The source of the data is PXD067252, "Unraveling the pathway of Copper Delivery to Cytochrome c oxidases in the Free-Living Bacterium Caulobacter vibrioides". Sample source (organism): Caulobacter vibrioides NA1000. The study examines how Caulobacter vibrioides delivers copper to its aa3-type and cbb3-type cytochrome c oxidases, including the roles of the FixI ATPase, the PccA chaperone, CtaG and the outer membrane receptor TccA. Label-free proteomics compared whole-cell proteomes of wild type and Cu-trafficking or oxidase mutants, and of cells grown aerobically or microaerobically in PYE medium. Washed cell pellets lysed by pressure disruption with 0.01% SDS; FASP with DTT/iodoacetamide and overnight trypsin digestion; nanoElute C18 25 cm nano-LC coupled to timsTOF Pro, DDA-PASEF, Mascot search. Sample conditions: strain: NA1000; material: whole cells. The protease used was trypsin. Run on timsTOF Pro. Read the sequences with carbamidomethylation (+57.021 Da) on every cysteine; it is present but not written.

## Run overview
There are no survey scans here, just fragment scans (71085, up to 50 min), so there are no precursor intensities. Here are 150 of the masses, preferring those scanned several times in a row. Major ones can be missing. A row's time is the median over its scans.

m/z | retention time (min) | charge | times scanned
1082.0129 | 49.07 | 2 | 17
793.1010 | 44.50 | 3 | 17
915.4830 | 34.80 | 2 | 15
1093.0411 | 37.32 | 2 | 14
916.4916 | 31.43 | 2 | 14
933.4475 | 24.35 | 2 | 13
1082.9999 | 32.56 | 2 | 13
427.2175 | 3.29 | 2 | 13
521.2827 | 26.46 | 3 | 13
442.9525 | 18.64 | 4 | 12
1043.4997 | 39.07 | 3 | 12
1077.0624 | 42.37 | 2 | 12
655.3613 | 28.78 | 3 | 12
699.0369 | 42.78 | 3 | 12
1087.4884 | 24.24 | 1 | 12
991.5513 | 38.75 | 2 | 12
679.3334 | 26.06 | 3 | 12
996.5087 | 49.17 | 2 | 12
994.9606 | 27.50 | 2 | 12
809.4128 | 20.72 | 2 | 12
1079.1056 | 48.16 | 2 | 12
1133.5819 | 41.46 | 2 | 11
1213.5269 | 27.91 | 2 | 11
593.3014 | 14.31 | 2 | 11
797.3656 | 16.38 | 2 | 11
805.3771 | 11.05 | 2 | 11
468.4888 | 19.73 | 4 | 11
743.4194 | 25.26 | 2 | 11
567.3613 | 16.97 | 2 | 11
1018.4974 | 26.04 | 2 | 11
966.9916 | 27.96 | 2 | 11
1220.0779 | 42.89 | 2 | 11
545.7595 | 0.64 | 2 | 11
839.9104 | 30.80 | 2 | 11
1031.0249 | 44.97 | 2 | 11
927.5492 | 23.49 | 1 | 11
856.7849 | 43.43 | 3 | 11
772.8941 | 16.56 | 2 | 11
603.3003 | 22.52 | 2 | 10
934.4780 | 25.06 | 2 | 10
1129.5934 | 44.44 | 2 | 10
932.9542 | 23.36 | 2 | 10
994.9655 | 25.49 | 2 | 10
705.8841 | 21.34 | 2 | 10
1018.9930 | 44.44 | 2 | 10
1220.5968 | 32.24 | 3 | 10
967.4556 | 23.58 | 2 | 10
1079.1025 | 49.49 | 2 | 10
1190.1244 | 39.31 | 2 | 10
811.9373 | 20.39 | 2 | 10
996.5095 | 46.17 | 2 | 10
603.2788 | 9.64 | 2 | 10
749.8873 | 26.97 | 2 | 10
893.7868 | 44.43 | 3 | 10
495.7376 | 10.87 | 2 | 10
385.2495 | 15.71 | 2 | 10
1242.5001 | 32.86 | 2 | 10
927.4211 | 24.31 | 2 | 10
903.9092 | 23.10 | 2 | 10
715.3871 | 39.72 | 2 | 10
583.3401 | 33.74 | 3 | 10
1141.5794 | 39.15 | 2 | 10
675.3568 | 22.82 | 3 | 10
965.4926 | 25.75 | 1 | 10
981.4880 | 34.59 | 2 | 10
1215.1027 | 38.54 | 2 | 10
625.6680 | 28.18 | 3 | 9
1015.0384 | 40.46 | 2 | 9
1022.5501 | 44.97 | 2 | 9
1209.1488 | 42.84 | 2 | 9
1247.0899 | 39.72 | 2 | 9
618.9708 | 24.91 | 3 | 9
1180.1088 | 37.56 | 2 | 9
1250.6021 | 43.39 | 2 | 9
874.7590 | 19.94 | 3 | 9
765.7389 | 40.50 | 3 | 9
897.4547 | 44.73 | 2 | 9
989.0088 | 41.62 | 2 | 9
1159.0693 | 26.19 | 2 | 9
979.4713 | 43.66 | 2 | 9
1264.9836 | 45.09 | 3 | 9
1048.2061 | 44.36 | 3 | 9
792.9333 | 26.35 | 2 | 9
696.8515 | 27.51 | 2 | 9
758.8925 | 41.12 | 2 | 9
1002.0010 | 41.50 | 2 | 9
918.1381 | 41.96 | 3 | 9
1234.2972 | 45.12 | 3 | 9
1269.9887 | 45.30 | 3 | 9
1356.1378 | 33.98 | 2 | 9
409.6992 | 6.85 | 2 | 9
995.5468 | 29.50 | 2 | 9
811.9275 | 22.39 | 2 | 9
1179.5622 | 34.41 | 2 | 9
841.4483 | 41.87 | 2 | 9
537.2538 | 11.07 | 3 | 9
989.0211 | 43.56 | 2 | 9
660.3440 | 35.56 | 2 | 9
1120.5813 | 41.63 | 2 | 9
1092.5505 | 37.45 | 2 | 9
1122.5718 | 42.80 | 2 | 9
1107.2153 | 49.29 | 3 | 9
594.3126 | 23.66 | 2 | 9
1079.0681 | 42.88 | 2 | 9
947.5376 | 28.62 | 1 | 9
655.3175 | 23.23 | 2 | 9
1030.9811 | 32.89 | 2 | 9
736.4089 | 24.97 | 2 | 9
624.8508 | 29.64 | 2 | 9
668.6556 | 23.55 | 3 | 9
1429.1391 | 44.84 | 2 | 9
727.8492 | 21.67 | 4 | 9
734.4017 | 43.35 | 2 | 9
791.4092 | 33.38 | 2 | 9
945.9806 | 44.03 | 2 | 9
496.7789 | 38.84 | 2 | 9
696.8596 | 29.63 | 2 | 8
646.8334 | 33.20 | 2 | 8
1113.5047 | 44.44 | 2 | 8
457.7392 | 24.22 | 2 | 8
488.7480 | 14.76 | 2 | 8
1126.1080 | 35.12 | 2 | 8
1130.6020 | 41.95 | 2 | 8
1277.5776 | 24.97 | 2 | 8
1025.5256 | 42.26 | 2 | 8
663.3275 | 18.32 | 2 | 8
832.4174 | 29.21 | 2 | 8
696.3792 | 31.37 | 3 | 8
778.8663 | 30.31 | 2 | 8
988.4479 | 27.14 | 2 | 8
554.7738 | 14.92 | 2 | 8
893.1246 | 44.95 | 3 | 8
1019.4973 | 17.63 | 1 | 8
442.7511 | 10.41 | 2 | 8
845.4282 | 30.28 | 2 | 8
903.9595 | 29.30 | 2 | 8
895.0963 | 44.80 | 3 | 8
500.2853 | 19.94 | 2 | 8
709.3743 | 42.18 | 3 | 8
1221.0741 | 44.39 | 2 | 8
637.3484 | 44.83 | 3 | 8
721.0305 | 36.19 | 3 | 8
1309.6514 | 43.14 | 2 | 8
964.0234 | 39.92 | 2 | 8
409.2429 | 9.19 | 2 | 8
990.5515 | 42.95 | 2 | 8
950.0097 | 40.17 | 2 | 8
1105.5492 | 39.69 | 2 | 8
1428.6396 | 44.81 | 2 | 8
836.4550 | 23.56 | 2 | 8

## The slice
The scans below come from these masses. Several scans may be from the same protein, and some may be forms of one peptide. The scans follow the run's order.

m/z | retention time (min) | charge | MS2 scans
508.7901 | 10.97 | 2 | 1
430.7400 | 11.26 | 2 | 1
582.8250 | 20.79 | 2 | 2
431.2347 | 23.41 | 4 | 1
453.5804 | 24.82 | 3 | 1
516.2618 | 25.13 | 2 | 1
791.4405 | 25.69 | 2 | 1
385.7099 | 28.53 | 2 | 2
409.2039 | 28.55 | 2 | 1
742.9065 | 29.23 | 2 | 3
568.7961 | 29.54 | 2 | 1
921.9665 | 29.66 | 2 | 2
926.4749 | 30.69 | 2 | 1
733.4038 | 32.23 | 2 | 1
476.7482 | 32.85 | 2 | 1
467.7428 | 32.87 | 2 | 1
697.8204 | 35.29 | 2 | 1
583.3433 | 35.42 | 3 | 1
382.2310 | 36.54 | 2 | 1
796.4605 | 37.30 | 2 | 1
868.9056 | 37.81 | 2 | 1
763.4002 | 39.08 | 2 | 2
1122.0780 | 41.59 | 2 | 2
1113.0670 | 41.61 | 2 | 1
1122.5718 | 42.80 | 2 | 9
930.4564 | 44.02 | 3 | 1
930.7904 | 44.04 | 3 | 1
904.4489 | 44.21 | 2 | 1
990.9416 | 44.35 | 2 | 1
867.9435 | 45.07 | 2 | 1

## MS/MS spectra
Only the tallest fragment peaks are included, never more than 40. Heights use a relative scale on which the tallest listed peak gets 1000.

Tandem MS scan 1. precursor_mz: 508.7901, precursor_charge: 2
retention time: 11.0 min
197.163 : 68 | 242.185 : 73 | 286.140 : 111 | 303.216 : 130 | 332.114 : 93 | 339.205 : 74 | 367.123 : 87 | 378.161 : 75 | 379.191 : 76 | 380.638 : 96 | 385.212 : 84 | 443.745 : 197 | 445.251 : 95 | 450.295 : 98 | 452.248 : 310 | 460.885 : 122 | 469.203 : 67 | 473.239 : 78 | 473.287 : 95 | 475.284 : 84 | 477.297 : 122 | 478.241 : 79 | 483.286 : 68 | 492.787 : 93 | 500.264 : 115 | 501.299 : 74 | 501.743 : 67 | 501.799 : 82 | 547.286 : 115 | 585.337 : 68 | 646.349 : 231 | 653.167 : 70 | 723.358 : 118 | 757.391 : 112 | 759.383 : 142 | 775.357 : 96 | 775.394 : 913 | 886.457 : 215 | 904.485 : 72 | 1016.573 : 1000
Potential peptides:
1. IKEVDEKR (prob. 0.99)
Matched peaks:
* 1016.573 = precursor
* 775.394 = y6
* 452.248 = y7²⁺
* 646.349 = y5
* 886.457 = y7-NH3
* 303.216 = y2
* 547.286 = y4
* 757.391 = y6-H2O
* 379.191 = y6-H2O²⁺
* 242.185 = b2

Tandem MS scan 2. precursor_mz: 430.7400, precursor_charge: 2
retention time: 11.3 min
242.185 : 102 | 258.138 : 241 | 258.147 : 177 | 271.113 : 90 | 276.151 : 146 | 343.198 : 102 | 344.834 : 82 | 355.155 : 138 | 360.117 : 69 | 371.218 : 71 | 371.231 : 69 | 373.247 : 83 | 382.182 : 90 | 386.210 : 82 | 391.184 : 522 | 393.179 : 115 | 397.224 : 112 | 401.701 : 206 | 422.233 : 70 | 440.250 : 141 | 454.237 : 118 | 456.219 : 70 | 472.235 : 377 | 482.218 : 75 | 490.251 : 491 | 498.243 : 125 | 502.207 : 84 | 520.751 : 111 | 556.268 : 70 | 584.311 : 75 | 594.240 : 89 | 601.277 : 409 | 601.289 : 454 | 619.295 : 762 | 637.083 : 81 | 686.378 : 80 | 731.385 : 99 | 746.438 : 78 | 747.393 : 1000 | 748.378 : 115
Compared with scan 1, the neutral mass is about 156.10 Da lighter. Recurring here: scan 1's b2. Shifted by that mass: that scan's y4 to 391.184 (y3 here), y5 to 490.251 (y4 here), y6 to 619.295 (y5 here).
Potential peptides:
1. IKEVDEK (prob. 0.95)
Matched peaks:
* 747.393 = y6
* 619.295 = y5
* 391.184 = y3
* 490.251 = y4
* 601.277 = y5-H2O
* 472.235 = y4-H2O
* 258.147 = y2-H2O
* 276.151 = y2
* 242.185 = b2
* 422.233 = precursor-NH3²⁺
* 371.231 = b3

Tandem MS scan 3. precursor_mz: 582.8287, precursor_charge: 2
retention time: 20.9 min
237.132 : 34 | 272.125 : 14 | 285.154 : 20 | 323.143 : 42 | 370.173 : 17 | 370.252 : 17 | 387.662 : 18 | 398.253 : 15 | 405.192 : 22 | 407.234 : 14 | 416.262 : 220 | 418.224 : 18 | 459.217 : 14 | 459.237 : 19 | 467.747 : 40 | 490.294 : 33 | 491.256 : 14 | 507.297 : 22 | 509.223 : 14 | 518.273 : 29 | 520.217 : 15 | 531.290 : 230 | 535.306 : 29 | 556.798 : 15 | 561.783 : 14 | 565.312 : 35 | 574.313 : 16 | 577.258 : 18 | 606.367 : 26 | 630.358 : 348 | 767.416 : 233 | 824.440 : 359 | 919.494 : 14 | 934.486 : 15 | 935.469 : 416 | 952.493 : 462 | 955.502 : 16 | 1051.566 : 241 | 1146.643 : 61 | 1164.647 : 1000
Potential peptides:
1. LVQGHVDGLAR (prob. 0.99)
Matched peaks:
* 1164.647 = precursor
* 952.493 = y9
* 935.469 = y9-NH3
* 824.440 = y8
* 630.358 = y6
* 1051.566 = y10
* 767.416 = y7
* 531.290 = y5
* 416.262 = y4
* 467.747 = y9-H2O²⁺
* 535.306 = b5
* 518.273 = b5-NH3
* 285.154 = internal VQG
* 574.313 = precursor-NH3²⁺
* 934.486 = y9-H2O
* 398.253 = y4-H2O
* 919.494 = b9
* 272.125 = internal VDG

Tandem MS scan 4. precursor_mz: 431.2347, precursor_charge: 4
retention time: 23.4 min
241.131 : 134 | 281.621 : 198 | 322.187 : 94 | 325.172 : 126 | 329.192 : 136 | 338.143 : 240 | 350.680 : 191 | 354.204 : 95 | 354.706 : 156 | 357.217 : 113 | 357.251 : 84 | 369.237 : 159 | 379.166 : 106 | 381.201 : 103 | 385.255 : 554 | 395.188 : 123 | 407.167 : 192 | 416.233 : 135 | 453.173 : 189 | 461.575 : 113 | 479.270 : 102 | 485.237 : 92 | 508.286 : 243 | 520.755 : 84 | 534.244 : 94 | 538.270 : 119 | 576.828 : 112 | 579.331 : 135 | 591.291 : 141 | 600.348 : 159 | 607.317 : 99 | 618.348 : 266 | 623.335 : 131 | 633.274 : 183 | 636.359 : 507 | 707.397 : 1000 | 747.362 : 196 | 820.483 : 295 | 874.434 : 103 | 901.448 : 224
Potential peptides:
1. GVIAHETGHLAGGHPIR (prob. 0.90)
Matched peaks:
* 707.397 = y7
* 385.255 = y3
* 636.359 = y6
* 820.483 = y8
* 338.143 = internal AHE
* 579.331 = y5
* 479.270 = y9²⁺
* 607.317 = b6
* 354.204 = y7²⁺
* 322.187 = internal IAH

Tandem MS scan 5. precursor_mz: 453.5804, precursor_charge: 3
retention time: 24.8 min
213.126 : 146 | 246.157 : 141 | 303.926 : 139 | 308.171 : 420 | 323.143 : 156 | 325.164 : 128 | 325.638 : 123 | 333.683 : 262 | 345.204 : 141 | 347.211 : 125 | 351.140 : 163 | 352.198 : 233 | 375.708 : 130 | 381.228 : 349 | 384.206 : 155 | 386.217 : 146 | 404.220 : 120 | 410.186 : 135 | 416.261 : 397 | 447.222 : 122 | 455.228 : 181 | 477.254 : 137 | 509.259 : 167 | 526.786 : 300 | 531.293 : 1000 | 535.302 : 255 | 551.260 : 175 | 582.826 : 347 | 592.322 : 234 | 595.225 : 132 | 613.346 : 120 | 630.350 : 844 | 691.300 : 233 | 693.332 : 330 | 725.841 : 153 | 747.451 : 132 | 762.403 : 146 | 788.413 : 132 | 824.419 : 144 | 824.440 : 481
Against scan 3, this peptide measures about 194.08 Da heavier. Recurring here: that scan's y4, y5, y6 and y8.
Potential peptides:
1. GHLVQGHVDGLAR (prob. 0.99)
Matched peaks:
* 531.293 = y5
* 630.350 = y6
* 824.440 = y8
* 308.171 = b3
* 416.261 = y4
* 582.826 = y11²⁺
* 535.302 = b5
* 592.322 = b6
* 384.206 = y7²⁺
* 246.157 = y2

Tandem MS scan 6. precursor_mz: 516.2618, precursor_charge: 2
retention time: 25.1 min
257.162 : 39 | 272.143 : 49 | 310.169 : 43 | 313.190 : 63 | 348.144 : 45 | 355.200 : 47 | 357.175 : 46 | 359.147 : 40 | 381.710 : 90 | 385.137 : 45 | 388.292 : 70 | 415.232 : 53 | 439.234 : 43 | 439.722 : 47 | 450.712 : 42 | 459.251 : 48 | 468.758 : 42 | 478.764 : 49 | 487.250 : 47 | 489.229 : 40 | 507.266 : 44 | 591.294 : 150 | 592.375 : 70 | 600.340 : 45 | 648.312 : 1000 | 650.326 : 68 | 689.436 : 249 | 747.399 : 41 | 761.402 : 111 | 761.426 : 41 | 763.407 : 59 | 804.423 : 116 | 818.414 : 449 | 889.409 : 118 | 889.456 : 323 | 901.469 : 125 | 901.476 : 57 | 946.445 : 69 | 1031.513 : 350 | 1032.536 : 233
Potential peptides: none found

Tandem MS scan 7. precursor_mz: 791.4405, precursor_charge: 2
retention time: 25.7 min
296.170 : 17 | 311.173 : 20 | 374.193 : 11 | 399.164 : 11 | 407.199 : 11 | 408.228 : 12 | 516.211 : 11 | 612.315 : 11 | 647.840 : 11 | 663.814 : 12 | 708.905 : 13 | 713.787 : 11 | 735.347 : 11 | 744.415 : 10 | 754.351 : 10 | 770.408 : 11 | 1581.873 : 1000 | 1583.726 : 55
Potential peptides:
1. VGRVEAVTPEAGGALR (prob. 0.60)
Matched peaks:
* 1581.873 = precursor
* 296.170 = b3-NH3
* 612.315 = b13²⁺
* 647.840 = b14²⁺
* 770.408 = y8

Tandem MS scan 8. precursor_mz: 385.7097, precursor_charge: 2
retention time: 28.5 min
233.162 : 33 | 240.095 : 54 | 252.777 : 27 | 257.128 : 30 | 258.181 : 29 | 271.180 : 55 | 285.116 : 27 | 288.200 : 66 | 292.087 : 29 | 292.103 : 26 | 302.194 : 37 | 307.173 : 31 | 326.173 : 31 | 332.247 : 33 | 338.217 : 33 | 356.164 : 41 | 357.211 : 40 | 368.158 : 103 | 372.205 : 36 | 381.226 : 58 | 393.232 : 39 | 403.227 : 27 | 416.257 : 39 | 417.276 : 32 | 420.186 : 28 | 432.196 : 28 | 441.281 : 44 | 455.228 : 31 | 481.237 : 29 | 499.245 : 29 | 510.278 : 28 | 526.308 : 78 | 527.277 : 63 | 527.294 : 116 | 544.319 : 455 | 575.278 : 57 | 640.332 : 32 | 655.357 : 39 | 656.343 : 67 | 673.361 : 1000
Potential peptides:
1. PEAGGALR (prob. 0.95)
Matched peaks:
* 673.361 = y7
* 544.319 = y6
* 527.294 = y6-NH3
* 656.343 = y7-NH3
* 288.200 = y2
* 271.180 = y2-NH3
* 416.257 = y4
* 655.357 = y7-H2O

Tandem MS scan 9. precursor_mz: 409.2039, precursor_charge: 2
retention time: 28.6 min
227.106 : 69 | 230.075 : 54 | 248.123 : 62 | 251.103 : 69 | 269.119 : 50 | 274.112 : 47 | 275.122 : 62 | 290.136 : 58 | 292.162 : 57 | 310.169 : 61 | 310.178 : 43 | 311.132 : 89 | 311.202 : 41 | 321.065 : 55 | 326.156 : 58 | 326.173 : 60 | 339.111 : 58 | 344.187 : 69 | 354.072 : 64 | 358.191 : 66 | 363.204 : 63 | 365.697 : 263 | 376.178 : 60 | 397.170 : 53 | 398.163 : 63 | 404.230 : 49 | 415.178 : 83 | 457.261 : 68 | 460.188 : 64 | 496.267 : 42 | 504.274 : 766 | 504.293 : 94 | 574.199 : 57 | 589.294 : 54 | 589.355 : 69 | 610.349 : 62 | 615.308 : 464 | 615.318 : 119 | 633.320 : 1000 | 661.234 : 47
Potential peptides:
1. SPETLDR (prob. 0.95)
Matched peaks:
* 633.320 = y5
* 504.274 = y4
* 615.308 = y5-H2O
* 365.697 = y6²⁺
* 415.178 = b4
* 397.170 = b4-H2O

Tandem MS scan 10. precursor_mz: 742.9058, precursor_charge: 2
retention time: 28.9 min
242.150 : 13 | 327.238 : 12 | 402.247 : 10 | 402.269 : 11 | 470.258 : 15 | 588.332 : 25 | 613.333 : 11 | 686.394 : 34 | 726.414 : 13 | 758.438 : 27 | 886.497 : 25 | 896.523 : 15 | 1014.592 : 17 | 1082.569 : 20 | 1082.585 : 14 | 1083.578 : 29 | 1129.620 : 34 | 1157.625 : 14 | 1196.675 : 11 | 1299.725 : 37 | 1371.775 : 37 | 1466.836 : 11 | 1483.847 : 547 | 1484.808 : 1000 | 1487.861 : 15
Potential peptides:
1. VVEREELVEGLGR (prob. 0.90)
Matched peaks:
* 1484.808 = precursor
* 1083.578 = b9
* 1157.625 = y10
* 726.414 = y7-NH3
* 613.333 = b5
* 402.247 = y4
Likely interfering peptide: IAGIDKQAVGEIAAK/2 at m/z 742.42, with b3 242.150, y4 402.269, b5 470.258, y6 588.332, y8 758.438, y9 886.497, b9 896.523, y10 1014.592, b11 1082.585, y11 1129.620, y13 1299.725

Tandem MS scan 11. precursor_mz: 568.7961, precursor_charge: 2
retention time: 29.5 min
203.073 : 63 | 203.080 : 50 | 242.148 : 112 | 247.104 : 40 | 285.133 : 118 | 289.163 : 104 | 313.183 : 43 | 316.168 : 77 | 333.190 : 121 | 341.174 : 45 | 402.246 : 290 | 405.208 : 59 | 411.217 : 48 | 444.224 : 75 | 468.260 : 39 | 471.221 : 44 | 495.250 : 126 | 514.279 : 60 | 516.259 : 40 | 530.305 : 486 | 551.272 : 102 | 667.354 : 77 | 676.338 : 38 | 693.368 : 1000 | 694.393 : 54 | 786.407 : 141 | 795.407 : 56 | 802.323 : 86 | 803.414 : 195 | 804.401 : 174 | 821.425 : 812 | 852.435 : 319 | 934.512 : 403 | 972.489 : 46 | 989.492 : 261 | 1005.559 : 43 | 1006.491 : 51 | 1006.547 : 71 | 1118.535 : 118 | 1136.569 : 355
Potential peptides:
1. MALQYQINR (prob. 0.65)
2. MALQYQLNR (prob. 0.30)
I/L variants: identical fragment masses.
Matched peaks, assuming the first:
* 693.368 = y5
* 821.425 = y6
* 530.305 = y4
* 934.512 = y7
* 402.246 = y3
* 804.401 = y6-NH3
* 242.148 = internal LQ
* 289.163 = y2
* 316.168 = b3
* 444.224 = b4
* 411.217 = y6²⁺
* 1005.559 = y8
* 676.338 = y5-NH3

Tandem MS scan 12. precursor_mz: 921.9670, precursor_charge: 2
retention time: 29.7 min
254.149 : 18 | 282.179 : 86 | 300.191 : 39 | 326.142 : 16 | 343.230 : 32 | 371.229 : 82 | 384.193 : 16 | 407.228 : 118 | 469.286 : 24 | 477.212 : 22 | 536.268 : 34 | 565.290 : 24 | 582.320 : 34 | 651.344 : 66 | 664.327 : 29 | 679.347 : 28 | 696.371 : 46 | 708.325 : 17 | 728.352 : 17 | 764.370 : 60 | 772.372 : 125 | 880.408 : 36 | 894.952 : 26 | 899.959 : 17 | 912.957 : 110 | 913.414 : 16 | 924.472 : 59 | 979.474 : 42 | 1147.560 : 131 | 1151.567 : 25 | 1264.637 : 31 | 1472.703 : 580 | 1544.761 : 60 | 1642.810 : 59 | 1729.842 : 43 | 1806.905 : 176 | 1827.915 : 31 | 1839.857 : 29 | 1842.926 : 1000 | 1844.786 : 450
Potential peptides:
1. ISVAPNNPAVDTQEPYK (prob. 0.99)
Matched peaks:
* 1842.926 = precursor
* 1472.703 = y13
* 1147.560 = y10
* 772.372 = y14²⁺
* 407.228 = y3
* 912.957 = precursor-H2O²⁺
* 282.179 = b3-H2O
* 371.229 = b4
* 1642.810 = y15
* 696.371 = b7
* 1729.842 = y16
* 979.474 = y8
* 300.191 = b3
* 880.408 = y7
* 582.320 = b6
* 536.268 = y4
* 664.327 = y5
* 679.347 = b7-NH3
* 565.290 = b6-NH3
* 728.352 = y13-NH3²⁺

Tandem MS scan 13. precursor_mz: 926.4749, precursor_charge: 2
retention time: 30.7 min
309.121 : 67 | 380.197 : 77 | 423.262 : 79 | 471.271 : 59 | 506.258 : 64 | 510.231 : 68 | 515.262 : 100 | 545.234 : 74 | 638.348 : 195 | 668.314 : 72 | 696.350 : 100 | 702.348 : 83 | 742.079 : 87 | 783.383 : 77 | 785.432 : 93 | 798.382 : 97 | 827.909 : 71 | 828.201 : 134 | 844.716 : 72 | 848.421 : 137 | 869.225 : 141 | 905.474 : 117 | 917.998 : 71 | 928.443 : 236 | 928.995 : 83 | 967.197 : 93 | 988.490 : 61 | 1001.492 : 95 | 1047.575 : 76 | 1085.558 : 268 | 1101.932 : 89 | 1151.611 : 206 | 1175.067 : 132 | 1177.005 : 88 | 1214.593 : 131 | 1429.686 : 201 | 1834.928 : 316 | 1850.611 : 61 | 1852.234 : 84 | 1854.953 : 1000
Potential peptides:
1. GVTGSLADREVETNYLK (prob. 0.90)
Matched peaks:
* 1085.558 = b11
* 1151.611 = y9
* 1429.686 = b14
* 638.348 = y5
* 848.421 = y15²⁺
* 1214.593 = b12
* 423.262 = y3

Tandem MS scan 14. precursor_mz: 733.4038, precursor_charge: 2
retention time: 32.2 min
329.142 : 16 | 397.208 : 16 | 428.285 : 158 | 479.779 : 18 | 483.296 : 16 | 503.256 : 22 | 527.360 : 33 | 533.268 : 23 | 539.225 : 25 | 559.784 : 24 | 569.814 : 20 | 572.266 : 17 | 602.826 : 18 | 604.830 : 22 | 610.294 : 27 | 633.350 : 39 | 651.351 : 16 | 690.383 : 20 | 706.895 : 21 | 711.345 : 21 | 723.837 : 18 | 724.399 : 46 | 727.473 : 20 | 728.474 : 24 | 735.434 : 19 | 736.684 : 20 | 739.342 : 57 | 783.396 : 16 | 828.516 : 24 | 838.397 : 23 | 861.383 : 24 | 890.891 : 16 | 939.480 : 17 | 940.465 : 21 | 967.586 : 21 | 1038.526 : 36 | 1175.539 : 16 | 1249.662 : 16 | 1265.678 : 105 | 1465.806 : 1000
Potential peptides:
1. SLGAGDHTLSVPLAK (prob. 0.99)
Matched peaks:
* 1465.806 = precursor
* 428.285 = y4
* 1265.678 = y13
* 739.342 = b8
* 724.399 = precursor-H2O²⁺
* 633.350 = y13²⁺
* 1038.526 = b11
* 527.360 = y5
* 828.516 = y8
* 604.830 = y12²⁺
* 711.345 = a8
* 727.473 = y7
* 651.351 = b14-H2O²⁺
* 483.296 = y9²⁺

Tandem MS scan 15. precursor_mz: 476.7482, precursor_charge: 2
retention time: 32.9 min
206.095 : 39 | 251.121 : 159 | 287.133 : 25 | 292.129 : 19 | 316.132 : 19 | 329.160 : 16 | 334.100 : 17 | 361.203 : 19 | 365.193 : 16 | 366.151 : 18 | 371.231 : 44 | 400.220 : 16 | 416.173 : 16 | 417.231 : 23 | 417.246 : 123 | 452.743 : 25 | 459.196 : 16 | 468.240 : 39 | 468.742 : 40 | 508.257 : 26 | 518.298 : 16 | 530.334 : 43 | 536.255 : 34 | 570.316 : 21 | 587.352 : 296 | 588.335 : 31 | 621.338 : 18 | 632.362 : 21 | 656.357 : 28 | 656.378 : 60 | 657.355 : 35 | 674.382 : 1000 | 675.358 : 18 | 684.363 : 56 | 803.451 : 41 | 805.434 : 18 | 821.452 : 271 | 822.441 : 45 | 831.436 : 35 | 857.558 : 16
Potential peptides:
1. MFSGIIER (prob. 0.99)
Matched peaks:
* 674.382 = y6
* 587.352 = y5
* 821.452 = y7
* 251.121 = a2
* 417.246 = y3
* 656.378 = y6-H2O
* 371.231 = internal SGII
* 530.334 = y4
* 803.451 = y7-H2O
* 468.742 = precursor-NH3²⁺ iso1
* 468.240 = precursor-NH3²⁺
* 657.355 = y6-NH3
* 536.255 = b5
* 508.257 = a5
* 287.133 = y2-NH3
* 292.129 = internal FSG
* 366.151 = b3
* 400.220 = y3-NH3

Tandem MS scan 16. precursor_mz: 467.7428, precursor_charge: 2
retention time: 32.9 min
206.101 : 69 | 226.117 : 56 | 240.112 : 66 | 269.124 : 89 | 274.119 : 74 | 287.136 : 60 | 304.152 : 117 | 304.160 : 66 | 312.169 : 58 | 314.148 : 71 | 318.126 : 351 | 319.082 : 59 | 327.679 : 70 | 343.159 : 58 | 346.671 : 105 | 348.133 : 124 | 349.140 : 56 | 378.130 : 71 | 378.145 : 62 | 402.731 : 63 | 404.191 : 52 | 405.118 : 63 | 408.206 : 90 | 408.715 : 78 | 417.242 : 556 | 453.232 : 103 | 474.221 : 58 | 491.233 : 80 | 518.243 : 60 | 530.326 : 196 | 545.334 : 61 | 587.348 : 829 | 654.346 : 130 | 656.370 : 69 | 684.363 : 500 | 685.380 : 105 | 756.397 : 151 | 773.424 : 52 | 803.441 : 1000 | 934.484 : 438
Compared with scan 15, this peptide measures about 18.01 Da lighter. The peaks in common include scan 15's y3, y4 and y5. Shifted by that mass: scan 15's b3 to 348.133, b5 to 518.243, y6 to 656.370, y7 to 803.441.
Potential peptides:
1. MFS[Dehydrated]GIIER (prob. 0.90)
Matched peaks:
* 803.441 = y7
* 587.348 = y5
* 417.242 = y3
* 530.326 = y4
* 348.133 = b3
* 274.119 = internal FS[Dehydrated]G
* 656.370 = y6
* 304.160 = y2
* 287.136 = y2-NH3
* 518.243 = b5

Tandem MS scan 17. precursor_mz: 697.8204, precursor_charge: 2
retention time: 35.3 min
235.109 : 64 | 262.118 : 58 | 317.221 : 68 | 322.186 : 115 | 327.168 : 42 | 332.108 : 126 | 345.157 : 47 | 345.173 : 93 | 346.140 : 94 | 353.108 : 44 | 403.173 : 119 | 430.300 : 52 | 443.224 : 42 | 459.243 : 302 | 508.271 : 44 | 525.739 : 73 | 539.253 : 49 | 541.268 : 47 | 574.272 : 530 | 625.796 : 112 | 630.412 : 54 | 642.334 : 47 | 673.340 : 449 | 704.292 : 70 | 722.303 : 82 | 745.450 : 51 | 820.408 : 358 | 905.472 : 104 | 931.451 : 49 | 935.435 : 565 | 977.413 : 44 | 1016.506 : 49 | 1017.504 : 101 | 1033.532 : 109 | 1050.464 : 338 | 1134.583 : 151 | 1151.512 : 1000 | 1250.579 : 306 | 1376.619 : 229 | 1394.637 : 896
Potential peptides:
1. GSVTDDFVDHFR (prob. 0.99)
Matched peaks:
* 1151.512 = y9
* 1394.637 = precursor
* 935.435 = y7
* 574.272 = y4
* 673.340 = y5
* 820.408 = y6
* 1050.464 = y8
* 1250.579 = y10
* 459.243 = y3
* 332.108 = internal TDD
* 322.186 = y2
* 625.796 = y10²⁺
* 345.173 = b4
* 722.303 = b7
* 525.739 = y8²⁺
* 704.292 = b7-H2O
* 327.168 = b4-H2O

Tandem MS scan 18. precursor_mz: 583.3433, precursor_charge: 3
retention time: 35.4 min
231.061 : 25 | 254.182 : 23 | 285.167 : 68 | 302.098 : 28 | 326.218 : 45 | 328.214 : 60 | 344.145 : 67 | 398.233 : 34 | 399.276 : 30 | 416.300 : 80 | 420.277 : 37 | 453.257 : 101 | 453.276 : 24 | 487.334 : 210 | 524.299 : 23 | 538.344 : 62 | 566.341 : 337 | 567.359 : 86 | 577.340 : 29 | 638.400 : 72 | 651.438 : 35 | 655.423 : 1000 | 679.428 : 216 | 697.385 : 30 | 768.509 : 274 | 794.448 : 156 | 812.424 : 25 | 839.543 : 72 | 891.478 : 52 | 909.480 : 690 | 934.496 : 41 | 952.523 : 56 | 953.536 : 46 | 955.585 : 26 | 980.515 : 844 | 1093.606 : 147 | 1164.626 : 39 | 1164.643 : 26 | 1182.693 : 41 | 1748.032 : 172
Potential peptides:
1. AGRPALLDDAIAPALKR (prob. 0.99)
Matched peaks:
* 655.423 = y6
* 980.515 = b10
* 909.480 = b9
* 566.341 = b6
* 768.509 = y7
* 679.428 = b7
* 487.334 = y4
* 794.448 = b8
* 1093.606 = b11
* 453.257 = b5
* 567.359 = y5-NH3
* 416.300 = y3
* 638.400 = y6-NH3
* 839.543 = y8
* 285.167 = b3
* 344.145 = internal LDD
* 538.344 = a6
* 328.214 = y6²⁺
* 952.523 = a10
* 891.478 = b9-H2O
* 1182.693 = y11
* 420.277 = y8²⁺
* 399.276 = y3-NH3
* 577.340 = precursor-H2O³⁺
* 302.098 = internal DDA
* 1164.643 = b12
* 231.061 = internal DD

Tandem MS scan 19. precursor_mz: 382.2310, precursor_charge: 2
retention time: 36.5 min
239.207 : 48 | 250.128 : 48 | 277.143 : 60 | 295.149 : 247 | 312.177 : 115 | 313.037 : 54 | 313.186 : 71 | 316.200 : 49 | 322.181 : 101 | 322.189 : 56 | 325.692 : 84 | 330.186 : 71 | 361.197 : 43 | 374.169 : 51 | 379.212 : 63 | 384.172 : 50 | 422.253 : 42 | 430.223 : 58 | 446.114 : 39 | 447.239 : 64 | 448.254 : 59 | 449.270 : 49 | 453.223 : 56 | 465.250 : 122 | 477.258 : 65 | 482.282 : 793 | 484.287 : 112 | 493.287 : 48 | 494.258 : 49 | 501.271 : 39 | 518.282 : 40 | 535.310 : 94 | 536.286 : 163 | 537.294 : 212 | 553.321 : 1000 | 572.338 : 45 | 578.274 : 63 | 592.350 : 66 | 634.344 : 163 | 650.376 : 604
Potential peptides:
1. LPAGLHR (prob. 0.95)
Matched peaks:
* 553.321 = y5
* 482.282 = y4
* 650.376 = y6
* 295.149 = y2-NH3
* 536.286 = y5-NH3
* 465.250 = y4-NH3
* 312.177 = y2
* 325.692 = y6²⁺
* 379.212 = internal AGLH

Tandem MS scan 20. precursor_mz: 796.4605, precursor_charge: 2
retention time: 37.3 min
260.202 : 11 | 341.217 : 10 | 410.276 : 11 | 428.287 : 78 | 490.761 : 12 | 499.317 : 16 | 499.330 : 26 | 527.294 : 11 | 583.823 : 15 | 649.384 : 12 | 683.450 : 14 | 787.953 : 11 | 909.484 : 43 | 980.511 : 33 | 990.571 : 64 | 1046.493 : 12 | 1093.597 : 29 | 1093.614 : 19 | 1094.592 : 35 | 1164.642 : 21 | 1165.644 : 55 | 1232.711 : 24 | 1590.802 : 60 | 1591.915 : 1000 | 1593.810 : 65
Against scan 18, the neutral mass is about 156.10 Da lighter. Recurring here: scan 18's b9, b10, b11 and b12. Moved by the same mass: scan 18's y3 to 260.202 (y2 here), y6 to 499.330 (y5 here), y8 to 683.450 (y7 here).
Potential peptides:
1. AGRPALLDDAIAPALK (prob. 0.90)
Matched peaks:
* 1591.915 = precursor
* 428.287 = y4
* 909.484 = b9
* 1094.592 = b11 iso1
* 980.511 = b10
* 1093.597 = b11
* 499.330 = y5
* 1164.642 = b12
* 683.450 = y7
* 490.761 = b10²⁺
* 787.953 = precursor-NH3²⁺
* 410.276 = y4-H2O
* 260.202 = y2

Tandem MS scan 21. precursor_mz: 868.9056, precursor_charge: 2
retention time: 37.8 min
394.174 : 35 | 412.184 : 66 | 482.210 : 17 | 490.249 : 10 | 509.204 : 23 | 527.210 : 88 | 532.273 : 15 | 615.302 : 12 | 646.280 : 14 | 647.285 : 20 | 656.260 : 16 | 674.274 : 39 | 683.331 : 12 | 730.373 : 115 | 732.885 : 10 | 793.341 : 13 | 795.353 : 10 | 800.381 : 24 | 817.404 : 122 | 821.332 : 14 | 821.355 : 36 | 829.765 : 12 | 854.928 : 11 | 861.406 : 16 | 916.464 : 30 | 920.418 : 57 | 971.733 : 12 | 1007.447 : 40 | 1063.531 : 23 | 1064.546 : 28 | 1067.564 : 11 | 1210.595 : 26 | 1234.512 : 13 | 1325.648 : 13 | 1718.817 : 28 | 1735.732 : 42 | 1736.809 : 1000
Potential peptides:
1. PGGEADFFVSPETLDR (prob. 0.90)
Matched peaks:
* 1736.809 = precursor
* 817.404 = y7
* 730.373 = y6
* 527.210 = b6
* 412.184 = b5
* 920.418 = b9
* 1007.447 = b10
* 674.274 = b7
* 821.355 = b8
* 394.174 = b5-H2O
* 916.464 = y8
* 1210.595 = y10
* 800.381 = y7-NH3
* 1063.531 = y9
* 509.204 = b6-H2O
* 656.260 = b7-H2O
* 532.273 = y9²⁺
* 646.280 = a7
* 1325.648 = y11
* 615.302 = y5-H2O

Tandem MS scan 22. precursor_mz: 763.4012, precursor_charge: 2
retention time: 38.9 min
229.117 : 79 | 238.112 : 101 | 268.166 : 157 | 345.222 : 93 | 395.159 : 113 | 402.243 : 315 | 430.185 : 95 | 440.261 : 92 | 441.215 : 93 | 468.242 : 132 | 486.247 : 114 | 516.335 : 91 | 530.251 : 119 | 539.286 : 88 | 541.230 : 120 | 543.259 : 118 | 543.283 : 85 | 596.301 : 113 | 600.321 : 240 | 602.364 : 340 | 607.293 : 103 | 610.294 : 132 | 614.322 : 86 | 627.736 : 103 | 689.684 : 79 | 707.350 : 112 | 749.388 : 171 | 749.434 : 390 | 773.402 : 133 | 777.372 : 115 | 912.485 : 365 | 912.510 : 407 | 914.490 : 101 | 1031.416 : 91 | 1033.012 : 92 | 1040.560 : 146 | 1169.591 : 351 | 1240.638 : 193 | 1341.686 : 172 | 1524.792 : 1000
Potential peptides:
1. LATAEQYFSLGAVR (prob. 0.99)
Matched peaks:
* 749.434 = y7
* 912.485 = y8
* 1169.591 = y10
* 602.364 = y6
* 402.243 = y4
* 1240.638 = y11
* 1341.686 = y12
* 749.388 = a7
* 268.166 = b3-H2O
* 1040.560 = y9
* 468.242 = b5-H2O
* 777.372 = b7
* 486.247 = b5
* 596.301 = b6-H2O
* 345.222 = y3
* 614.322 = b6

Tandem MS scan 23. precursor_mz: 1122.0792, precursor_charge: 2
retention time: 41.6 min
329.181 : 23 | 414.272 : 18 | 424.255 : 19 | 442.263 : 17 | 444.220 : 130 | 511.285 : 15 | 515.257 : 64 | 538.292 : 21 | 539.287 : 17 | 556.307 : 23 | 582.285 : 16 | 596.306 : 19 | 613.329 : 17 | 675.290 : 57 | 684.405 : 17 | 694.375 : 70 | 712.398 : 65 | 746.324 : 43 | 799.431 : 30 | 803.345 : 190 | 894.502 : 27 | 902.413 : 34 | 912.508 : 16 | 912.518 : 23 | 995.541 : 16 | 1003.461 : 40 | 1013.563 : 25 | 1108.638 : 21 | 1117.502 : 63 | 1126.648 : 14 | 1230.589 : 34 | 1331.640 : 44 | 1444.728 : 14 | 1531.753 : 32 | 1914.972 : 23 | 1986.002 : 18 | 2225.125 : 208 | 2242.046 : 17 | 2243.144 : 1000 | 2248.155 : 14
Potential peptides:
1. GSIALNGVSLTLNTVGACAPDGR (prob. 0.99)
Matched peaks:
* 2243.144 = precursor
* 803.345 = y8
* 444.220 = y4
* 712.398 = b8
* 515.257 = y5
* 1117.502 = y11
* 675.290 = y6
* 1331.640 = y13
* 746.324 = y7
* 1003.461 = y10
* 902.413 = y9
* 1230.589 = y12
* 1531.753 = y15
* 799.431 = b9
* 894.502 = b10-H2O
* 1013.563 = b11
* 329.181 = b4
* 912.518 = b10
* 1914.972 = y19
* 556.307 = b6
* 538.292 = b6-H2O
* 1108.638 = b12-H2O
* 596.306 = b7-NH3
* 424.255 = b5-H2O
* 1986.002 = y20
* 414.272 = a5
* 684.405 = a8
* 539.287 = b6-NH3
* 442.263 = b5
* 613.329 = b7
* 1126.648 = b12
* 1444.728 = y14

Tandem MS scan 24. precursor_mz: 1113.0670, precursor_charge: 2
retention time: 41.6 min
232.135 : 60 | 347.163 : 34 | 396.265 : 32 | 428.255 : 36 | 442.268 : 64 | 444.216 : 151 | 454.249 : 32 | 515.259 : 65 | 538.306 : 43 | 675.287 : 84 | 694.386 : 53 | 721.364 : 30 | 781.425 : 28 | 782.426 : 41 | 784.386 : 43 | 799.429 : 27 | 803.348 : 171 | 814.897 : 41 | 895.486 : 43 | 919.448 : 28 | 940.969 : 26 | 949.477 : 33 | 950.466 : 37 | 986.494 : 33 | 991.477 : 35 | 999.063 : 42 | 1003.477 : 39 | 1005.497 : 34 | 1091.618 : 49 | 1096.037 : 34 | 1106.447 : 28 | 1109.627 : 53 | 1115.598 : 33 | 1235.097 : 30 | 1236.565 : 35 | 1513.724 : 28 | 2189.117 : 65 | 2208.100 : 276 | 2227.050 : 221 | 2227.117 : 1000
Potential peptides:
1. GSIALNGVSLT[Dehydrated]LNTVGACAPDGR (prob. 0.35)
Matched peaks:
* 803.348 = y8
* 444.216 = y4
* 675.287 = y6
* 515.259 = y5
* 442.268 = b5
* 694.386 = b8-H2O
* 1091.618 = b12-NH3
* 538.306 = b6-H2O
* 895.486 = b10-NH3
* 1003.477 = y10
* 347.163 = y3
* 1513.724 = y15
* 781.425 = b9-H2O
* 799.429 = b9

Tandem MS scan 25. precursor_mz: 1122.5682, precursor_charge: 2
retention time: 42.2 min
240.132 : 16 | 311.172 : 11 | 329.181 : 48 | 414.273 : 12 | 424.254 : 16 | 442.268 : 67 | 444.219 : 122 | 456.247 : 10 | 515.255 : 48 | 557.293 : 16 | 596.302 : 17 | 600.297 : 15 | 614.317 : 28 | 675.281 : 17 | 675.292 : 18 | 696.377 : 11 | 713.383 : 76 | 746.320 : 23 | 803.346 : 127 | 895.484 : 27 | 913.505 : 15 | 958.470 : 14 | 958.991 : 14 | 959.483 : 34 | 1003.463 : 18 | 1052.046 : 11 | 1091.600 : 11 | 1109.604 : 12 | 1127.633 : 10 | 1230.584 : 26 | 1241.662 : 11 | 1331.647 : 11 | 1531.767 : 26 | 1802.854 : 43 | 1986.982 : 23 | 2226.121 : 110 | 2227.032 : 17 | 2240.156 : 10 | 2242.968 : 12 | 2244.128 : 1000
Against scan 23, the neutral mass is about 0.98 Da heavier. Recurring here: scan 23's y5, y6, y7, y8, y10, y12, y13 and y15. Moved by the same mass: scan 23's b6 to 557.293, b7 to 614.317, b8 to 713.383, b10 to 913.505, b12 to 1127.633.
Potential peptides:
1. GSIALN[Deamidated]GVSLTLNTVGACAPDGR (prob. 0.99)
Matched peaks:
* 2244.128 = precursor
* 803.346 = y8
* 444.219 = y4
* 713.383 = b8
* 442.268 = b5
* 329.181 = b4
* 515.255 = y5
* 1802.854 = y18
* 614.317 = b7
* 895.484 = b10-H2O
* 1531.767 = y15
* 1230.584 = y12
* 1986.982 = y20
* 746.320 = y7
* 675.292 = y6
* 1003.463 = y10
* 596.302 = b7-H2O
* 424.254 = b5-H2O
* 557.293 = b6
* 240.132 = b3-H2O
* 913.505 = b10
* 958.470 = y19²⁺
* 1109.604 = b12-H2O
* 414.273 = a5
* 1241.662 = b13
* 311.172 = b4-H2O
* 1331.647 = y13
* 1127.633 = b12

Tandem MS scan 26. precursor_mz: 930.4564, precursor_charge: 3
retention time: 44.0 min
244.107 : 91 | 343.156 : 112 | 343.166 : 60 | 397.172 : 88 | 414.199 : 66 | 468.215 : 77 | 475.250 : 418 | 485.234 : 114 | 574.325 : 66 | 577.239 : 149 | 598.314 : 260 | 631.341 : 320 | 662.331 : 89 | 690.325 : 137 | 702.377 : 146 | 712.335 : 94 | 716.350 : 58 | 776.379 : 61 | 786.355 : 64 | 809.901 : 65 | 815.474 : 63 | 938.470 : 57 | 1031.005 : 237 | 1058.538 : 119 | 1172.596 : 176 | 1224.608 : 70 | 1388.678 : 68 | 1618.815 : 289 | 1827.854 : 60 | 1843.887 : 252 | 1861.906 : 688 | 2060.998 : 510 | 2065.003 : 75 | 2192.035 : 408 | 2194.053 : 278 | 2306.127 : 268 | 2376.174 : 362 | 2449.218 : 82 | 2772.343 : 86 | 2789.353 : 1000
Potential peptides:
1. DNLAALMGEAGCAHGPIMLAHALEQAK (prob. 0.60)
Matched peaks:
* 2789.353 = precursor
* 2060.998 = y20
* 475.250 = y4
* 2192.035 = y21
* 2376.174 = y23
* 598.314 = b6
* 1031.005 = y20²⁺
* 485.234 = b5
* 712.335 = b7-NH3
* 397.172 = b4-NH3
* 468.215 = b5-NH3
* 414.199 = b4
* 343.166 = b3

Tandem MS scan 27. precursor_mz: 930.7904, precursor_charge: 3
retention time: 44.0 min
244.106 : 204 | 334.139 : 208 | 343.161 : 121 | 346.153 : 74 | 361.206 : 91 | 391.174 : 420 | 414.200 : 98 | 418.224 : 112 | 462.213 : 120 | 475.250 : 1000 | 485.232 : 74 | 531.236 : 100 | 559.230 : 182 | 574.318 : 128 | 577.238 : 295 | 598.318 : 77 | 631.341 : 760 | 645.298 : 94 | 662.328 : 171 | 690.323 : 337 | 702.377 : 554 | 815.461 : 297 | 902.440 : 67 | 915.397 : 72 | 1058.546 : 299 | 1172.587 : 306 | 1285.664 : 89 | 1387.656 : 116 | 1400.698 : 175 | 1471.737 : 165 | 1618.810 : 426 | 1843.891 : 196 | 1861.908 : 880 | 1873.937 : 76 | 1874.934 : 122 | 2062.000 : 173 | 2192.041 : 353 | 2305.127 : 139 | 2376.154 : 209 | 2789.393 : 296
Potential peptides:
1. DNLAALMGEAGCAHGPIMLAHALEQAK as its M+1 isotope (prob. 0.90)
Matched peaks:
* 475.250 = y4
* 2192.041 = y21
* 2376.154 = y23
* 2305.127 = y22
* 1874.934 = y18
* 343.161 = b3
* 414.200 = b4
* 598.318 = b6
* 485.232 = b5

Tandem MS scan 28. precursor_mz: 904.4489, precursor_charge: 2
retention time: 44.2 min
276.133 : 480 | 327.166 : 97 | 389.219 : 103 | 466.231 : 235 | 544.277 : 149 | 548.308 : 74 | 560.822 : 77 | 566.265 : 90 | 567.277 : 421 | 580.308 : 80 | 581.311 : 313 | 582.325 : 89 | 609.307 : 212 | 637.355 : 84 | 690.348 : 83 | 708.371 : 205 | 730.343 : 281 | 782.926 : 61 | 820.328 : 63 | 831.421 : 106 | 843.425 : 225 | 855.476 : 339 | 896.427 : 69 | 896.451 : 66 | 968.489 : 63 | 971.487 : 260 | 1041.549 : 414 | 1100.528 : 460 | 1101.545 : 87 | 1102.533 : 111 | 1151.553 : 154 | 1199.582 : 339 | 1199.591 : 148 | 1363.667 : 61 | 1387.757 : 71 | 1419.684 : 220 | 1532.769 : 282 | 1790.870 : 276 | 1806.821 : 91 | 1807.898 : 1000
Potential peptides:
1. FQLGYVEQLYTFGDK (prob. 0.99)
Matched peaks:
* 1807.898 = precursor
* 276.133 = b2
* 1100.528 = y9
* 567.277 = y5
* 581.311 = a5
* 1532.769 = y13
* 730.343 = y6
* 971.487 = y8
* 466.231 = y4
* 843.425 = y7
* 1419.684 = y12
* 609.307 = b5
* 708.371 = b6
* 1199.591 = y10
* 389.219 = b3

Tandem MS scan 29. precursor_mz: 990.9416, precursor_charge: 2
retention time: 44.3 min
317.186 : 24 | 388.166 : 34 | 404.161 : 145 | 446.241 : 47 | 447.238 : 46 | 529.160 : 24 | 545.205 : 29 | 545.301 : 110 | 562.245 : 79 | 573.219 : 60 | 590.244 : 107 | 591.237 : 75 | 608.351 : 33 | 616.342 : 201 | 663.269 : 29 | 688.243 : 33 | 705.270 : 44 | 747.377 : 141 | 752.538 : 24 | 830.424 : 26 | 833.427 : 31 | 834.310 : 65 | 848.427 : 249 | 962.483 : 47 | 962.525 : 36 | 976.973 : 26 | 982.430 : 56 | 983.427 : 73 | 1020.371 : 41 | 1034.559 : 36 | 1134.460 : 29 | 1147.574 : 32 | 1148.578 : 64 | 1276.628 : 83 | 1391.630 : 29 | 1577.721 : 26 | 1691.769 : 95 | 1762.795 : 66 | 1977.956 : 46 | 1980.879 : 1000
Potential peptides:
1. SMANWDEDALTMAVEAAR (prob. 0.99)
Matched peaks:
* 1980.879 = precursor
* 848.427 = y8
* 616.342 = y6
* 404.161 = b4
* 747.377 = y7
* 545.301 = y5
* 590.244 = b5
* 1691.769 = y15
* 1276.628 = y12
* 562.245 = a5
* 1762.795 = y16
* 834.310 = b7
* 573.219 = b5-NH3
* 982.430 = precursor-NH3²⁺
* 446.241 = y4
* 705.270 = b6
* 1020.371 = b9
* 688.243 = b6-NH3
* 1147.574 = y11
* 1391.630 = y13
* 830.424 = y8-H2O
* 1577.721 = y14

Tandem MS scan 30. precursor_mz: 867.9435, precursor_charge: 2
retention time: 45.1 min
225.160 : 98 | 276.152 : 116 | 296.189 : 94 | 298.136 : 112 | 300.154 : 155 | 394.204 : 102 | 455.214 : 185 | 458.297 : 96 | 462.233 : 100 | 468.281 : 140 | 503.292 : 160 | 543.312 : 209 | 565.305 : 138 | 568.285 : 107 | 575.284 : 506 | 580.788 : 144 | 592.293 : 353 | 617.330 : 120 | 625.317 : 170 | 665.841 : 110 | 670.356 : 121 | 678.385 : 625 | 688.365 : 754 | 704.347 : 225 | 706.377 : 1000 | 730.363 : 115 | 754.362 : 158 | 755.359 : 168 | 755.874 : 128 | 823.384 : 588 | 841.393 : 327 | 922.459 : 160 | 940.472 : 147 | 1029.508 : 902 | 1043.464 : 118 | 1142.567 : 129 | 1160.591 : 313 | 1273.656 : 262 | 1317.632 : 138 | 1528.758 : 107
Potential peptides:
1. LSLATGYPDLELGESVA (prob. 0.90)
Matched peaks:
* 706.377 = b7
* 1029.508 = y10
* 688.365 = b7-H2O
* 678.385 = a7
* 1160.591 = b11
* 1273.656 = b12
* 704.347 = y7
* 543.312 = b6
* 455.214 = internal PDLE
* 625.317 = internal PDLELG
* 300.154 = internal ELG
* 468.281 = b5-H2O
* 1142.567 = b11-H2O
* 276.152 = y3
* 1528.758 = b15-H2O

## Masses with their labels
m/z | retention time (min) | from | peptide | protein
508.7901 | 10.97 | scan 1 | IKEVDEKR | 3-hydroxy-3-methylglutaryl CoA synthase (A0A0H3C882)
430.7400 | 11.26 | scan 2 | IKEVDEK | 3-hydroxy-3-methylglutaryl CoA synthase (A0A0H3C882)
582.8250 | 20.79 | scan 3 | LVQGHVDGLAR | Riboflavin synthase (A0A0H3C6P4)
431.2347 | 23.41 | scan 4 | GVIAHETGHLAGGHPIR | Zinc metalloprotease (A0A0H3C7U4)
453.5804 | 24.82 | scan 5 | GHLVQGHVDGLAR | Riboflavin synthase (A0A0H3C6P4)
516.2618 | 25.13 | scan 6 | not assigned | -
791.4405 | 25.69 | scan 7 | VGRVEAVTPEAGGALR (uncertain) | Riboflavin synthase (A0A0H3C6P4), if the peptide is right
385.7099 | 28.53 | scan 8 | PEAGGALR | Riboflavin synthase (A0A0H3C6P4)
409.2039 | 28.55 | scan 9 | SPETLDR | Riboflavin synthase (A0A0H3C6P4)
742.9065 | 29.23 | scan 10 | VVEREELVEGLGR | NrtR DNA-binding winged helix domain-containing protein (A0A0H3C851)
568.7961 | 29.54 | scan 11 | MALQYQINR (I or L uncertain) | bioA
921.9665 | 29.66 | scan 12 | ISVAPNNPAVDTQEPYK | 3-hydroxy-3-methylglutaryl CoA synthase (A0A0H3C882)
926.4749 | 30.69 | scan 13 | GVTGSLADREVETNYLK | 3-hydroxy-3-methylglutaryl CoA synthase (A0A0H3C882)
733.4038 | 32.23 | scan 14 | SLGAGDHTLSVPLAK | alpha-L-rhamnosidase (A0A0H3C8G4)
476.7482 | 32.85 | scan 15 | MFSGIIER | Riboflavin synthase (A0A0H3C6P4)
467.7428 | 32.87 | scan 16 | MFS[Dehydrated]GIIER | Riboflavin synthase (A0A0H3C6P4)
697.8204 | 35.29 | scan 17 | GSVTDDFVDHFR | 3-hydroxy-3-methylglutaryl CoA synthase (A0A0H3C882)
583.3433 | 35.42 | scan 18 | AGRPALLDDAIAPALKR | NrtR DNA-binding winged helix domain-containing protein (A0A0H3C851)
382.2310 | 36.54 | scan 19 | LPAGLHR | Riboflavin synthase (A0A0H3C6P4)
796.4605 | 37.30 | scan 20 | AGRPALLDDAIAPALK | NrtR DNA-binding winged helix domain-containing protein (A0A0H3C851)
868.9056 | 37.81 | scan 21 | PGGEADFFVSPETLDR | Riboflavin synthase (A0A0H3C6P4)
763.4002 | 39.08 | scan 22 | LATAEQYFSLGAVR | Zinc metalloprotease (A0A0H3C7U4)
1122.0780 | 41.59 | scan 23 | GSIALNGVSLTLNTVGACAPDGR | Riboflavin synthase (A0A0H3C6P4)
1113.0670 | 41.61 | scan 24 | GSIALNGVSLT[Dehydrated]LNTVGACAPDGR (only a guess) | Riboflavin synthase (A0A0H3C6P4), if the peptide is right
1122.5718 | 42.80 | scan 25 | GSIALN[Deamidated]GVSLTLNTVGACAPDGR | Riboflavin synthase (A0A0H3C6P4)
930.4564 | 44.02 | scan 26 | DNLAALMGEAGCAHGPIMLAHALEQAK (uncertain) | 3-hydroxy-3-methylglutaryl CoA synthase (A0A0H3C882), if the peptide is right
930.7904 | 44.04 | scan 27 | DNLAALMGEAGCAHGPIMLAHALEQAK as its M+1 isotope | 3-hydroxy-3-methylglutaryl CoA synthase (A0A0H3C882)
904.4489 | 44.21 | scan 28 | FQLGYVEQLYTFGDK | NrtR DNA-binding winged helix domain-containing protein (A0A0H3C851)
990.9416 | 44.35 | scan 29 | SMANWDEDALTMAVEAAR | 3-hydroxy-3-methylglutaryl CoA synthase (A0A0H3C882)
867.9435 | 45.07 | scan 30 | LSLATGYPDLELGESVA | Riboflavin synthase (A0A0H3C6P4)

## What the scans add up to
- Scans 1, 2, 12, 13, 17, 27 and 29: 7 peptides of 3-hydroxy-3-methylglutaryl CoA synthase (CCNA_01498, A0A0H3C882). These scans cover residues 41-58, 169-180, 251-277, 308-324, 379-395 and 456-463 of its 488 residues. Scan 26 may belong here too.
- Scans 3, 5, 8, 9, 15, 16, 19, 21, 23, 25 and 30: 9 peptides of Riboflavin synthase (CCNA_00930, A0A0H3C6P4). These scans cover residues 1-8, 17-41, 54-69, 95-107, 124-130 and 136-158 of its 205 residues. Scans 7 and 24 may belong here too.
- Scans 4 and 22: 2 peptides of Zinc metalloprotease (CCNA_01955, A0A0H3C7U4). These scans cover residues 107-123 and 408-421 of its 473 residues.
- Scans 10, 18, 20 and 28: 4 peptides of NrtR DNA-binding winged helix domain-containing protein (CCNA_01517, A0A0H3C851). These scans cover residues 85-99, 151-167 and 295-307 of its 342 residues.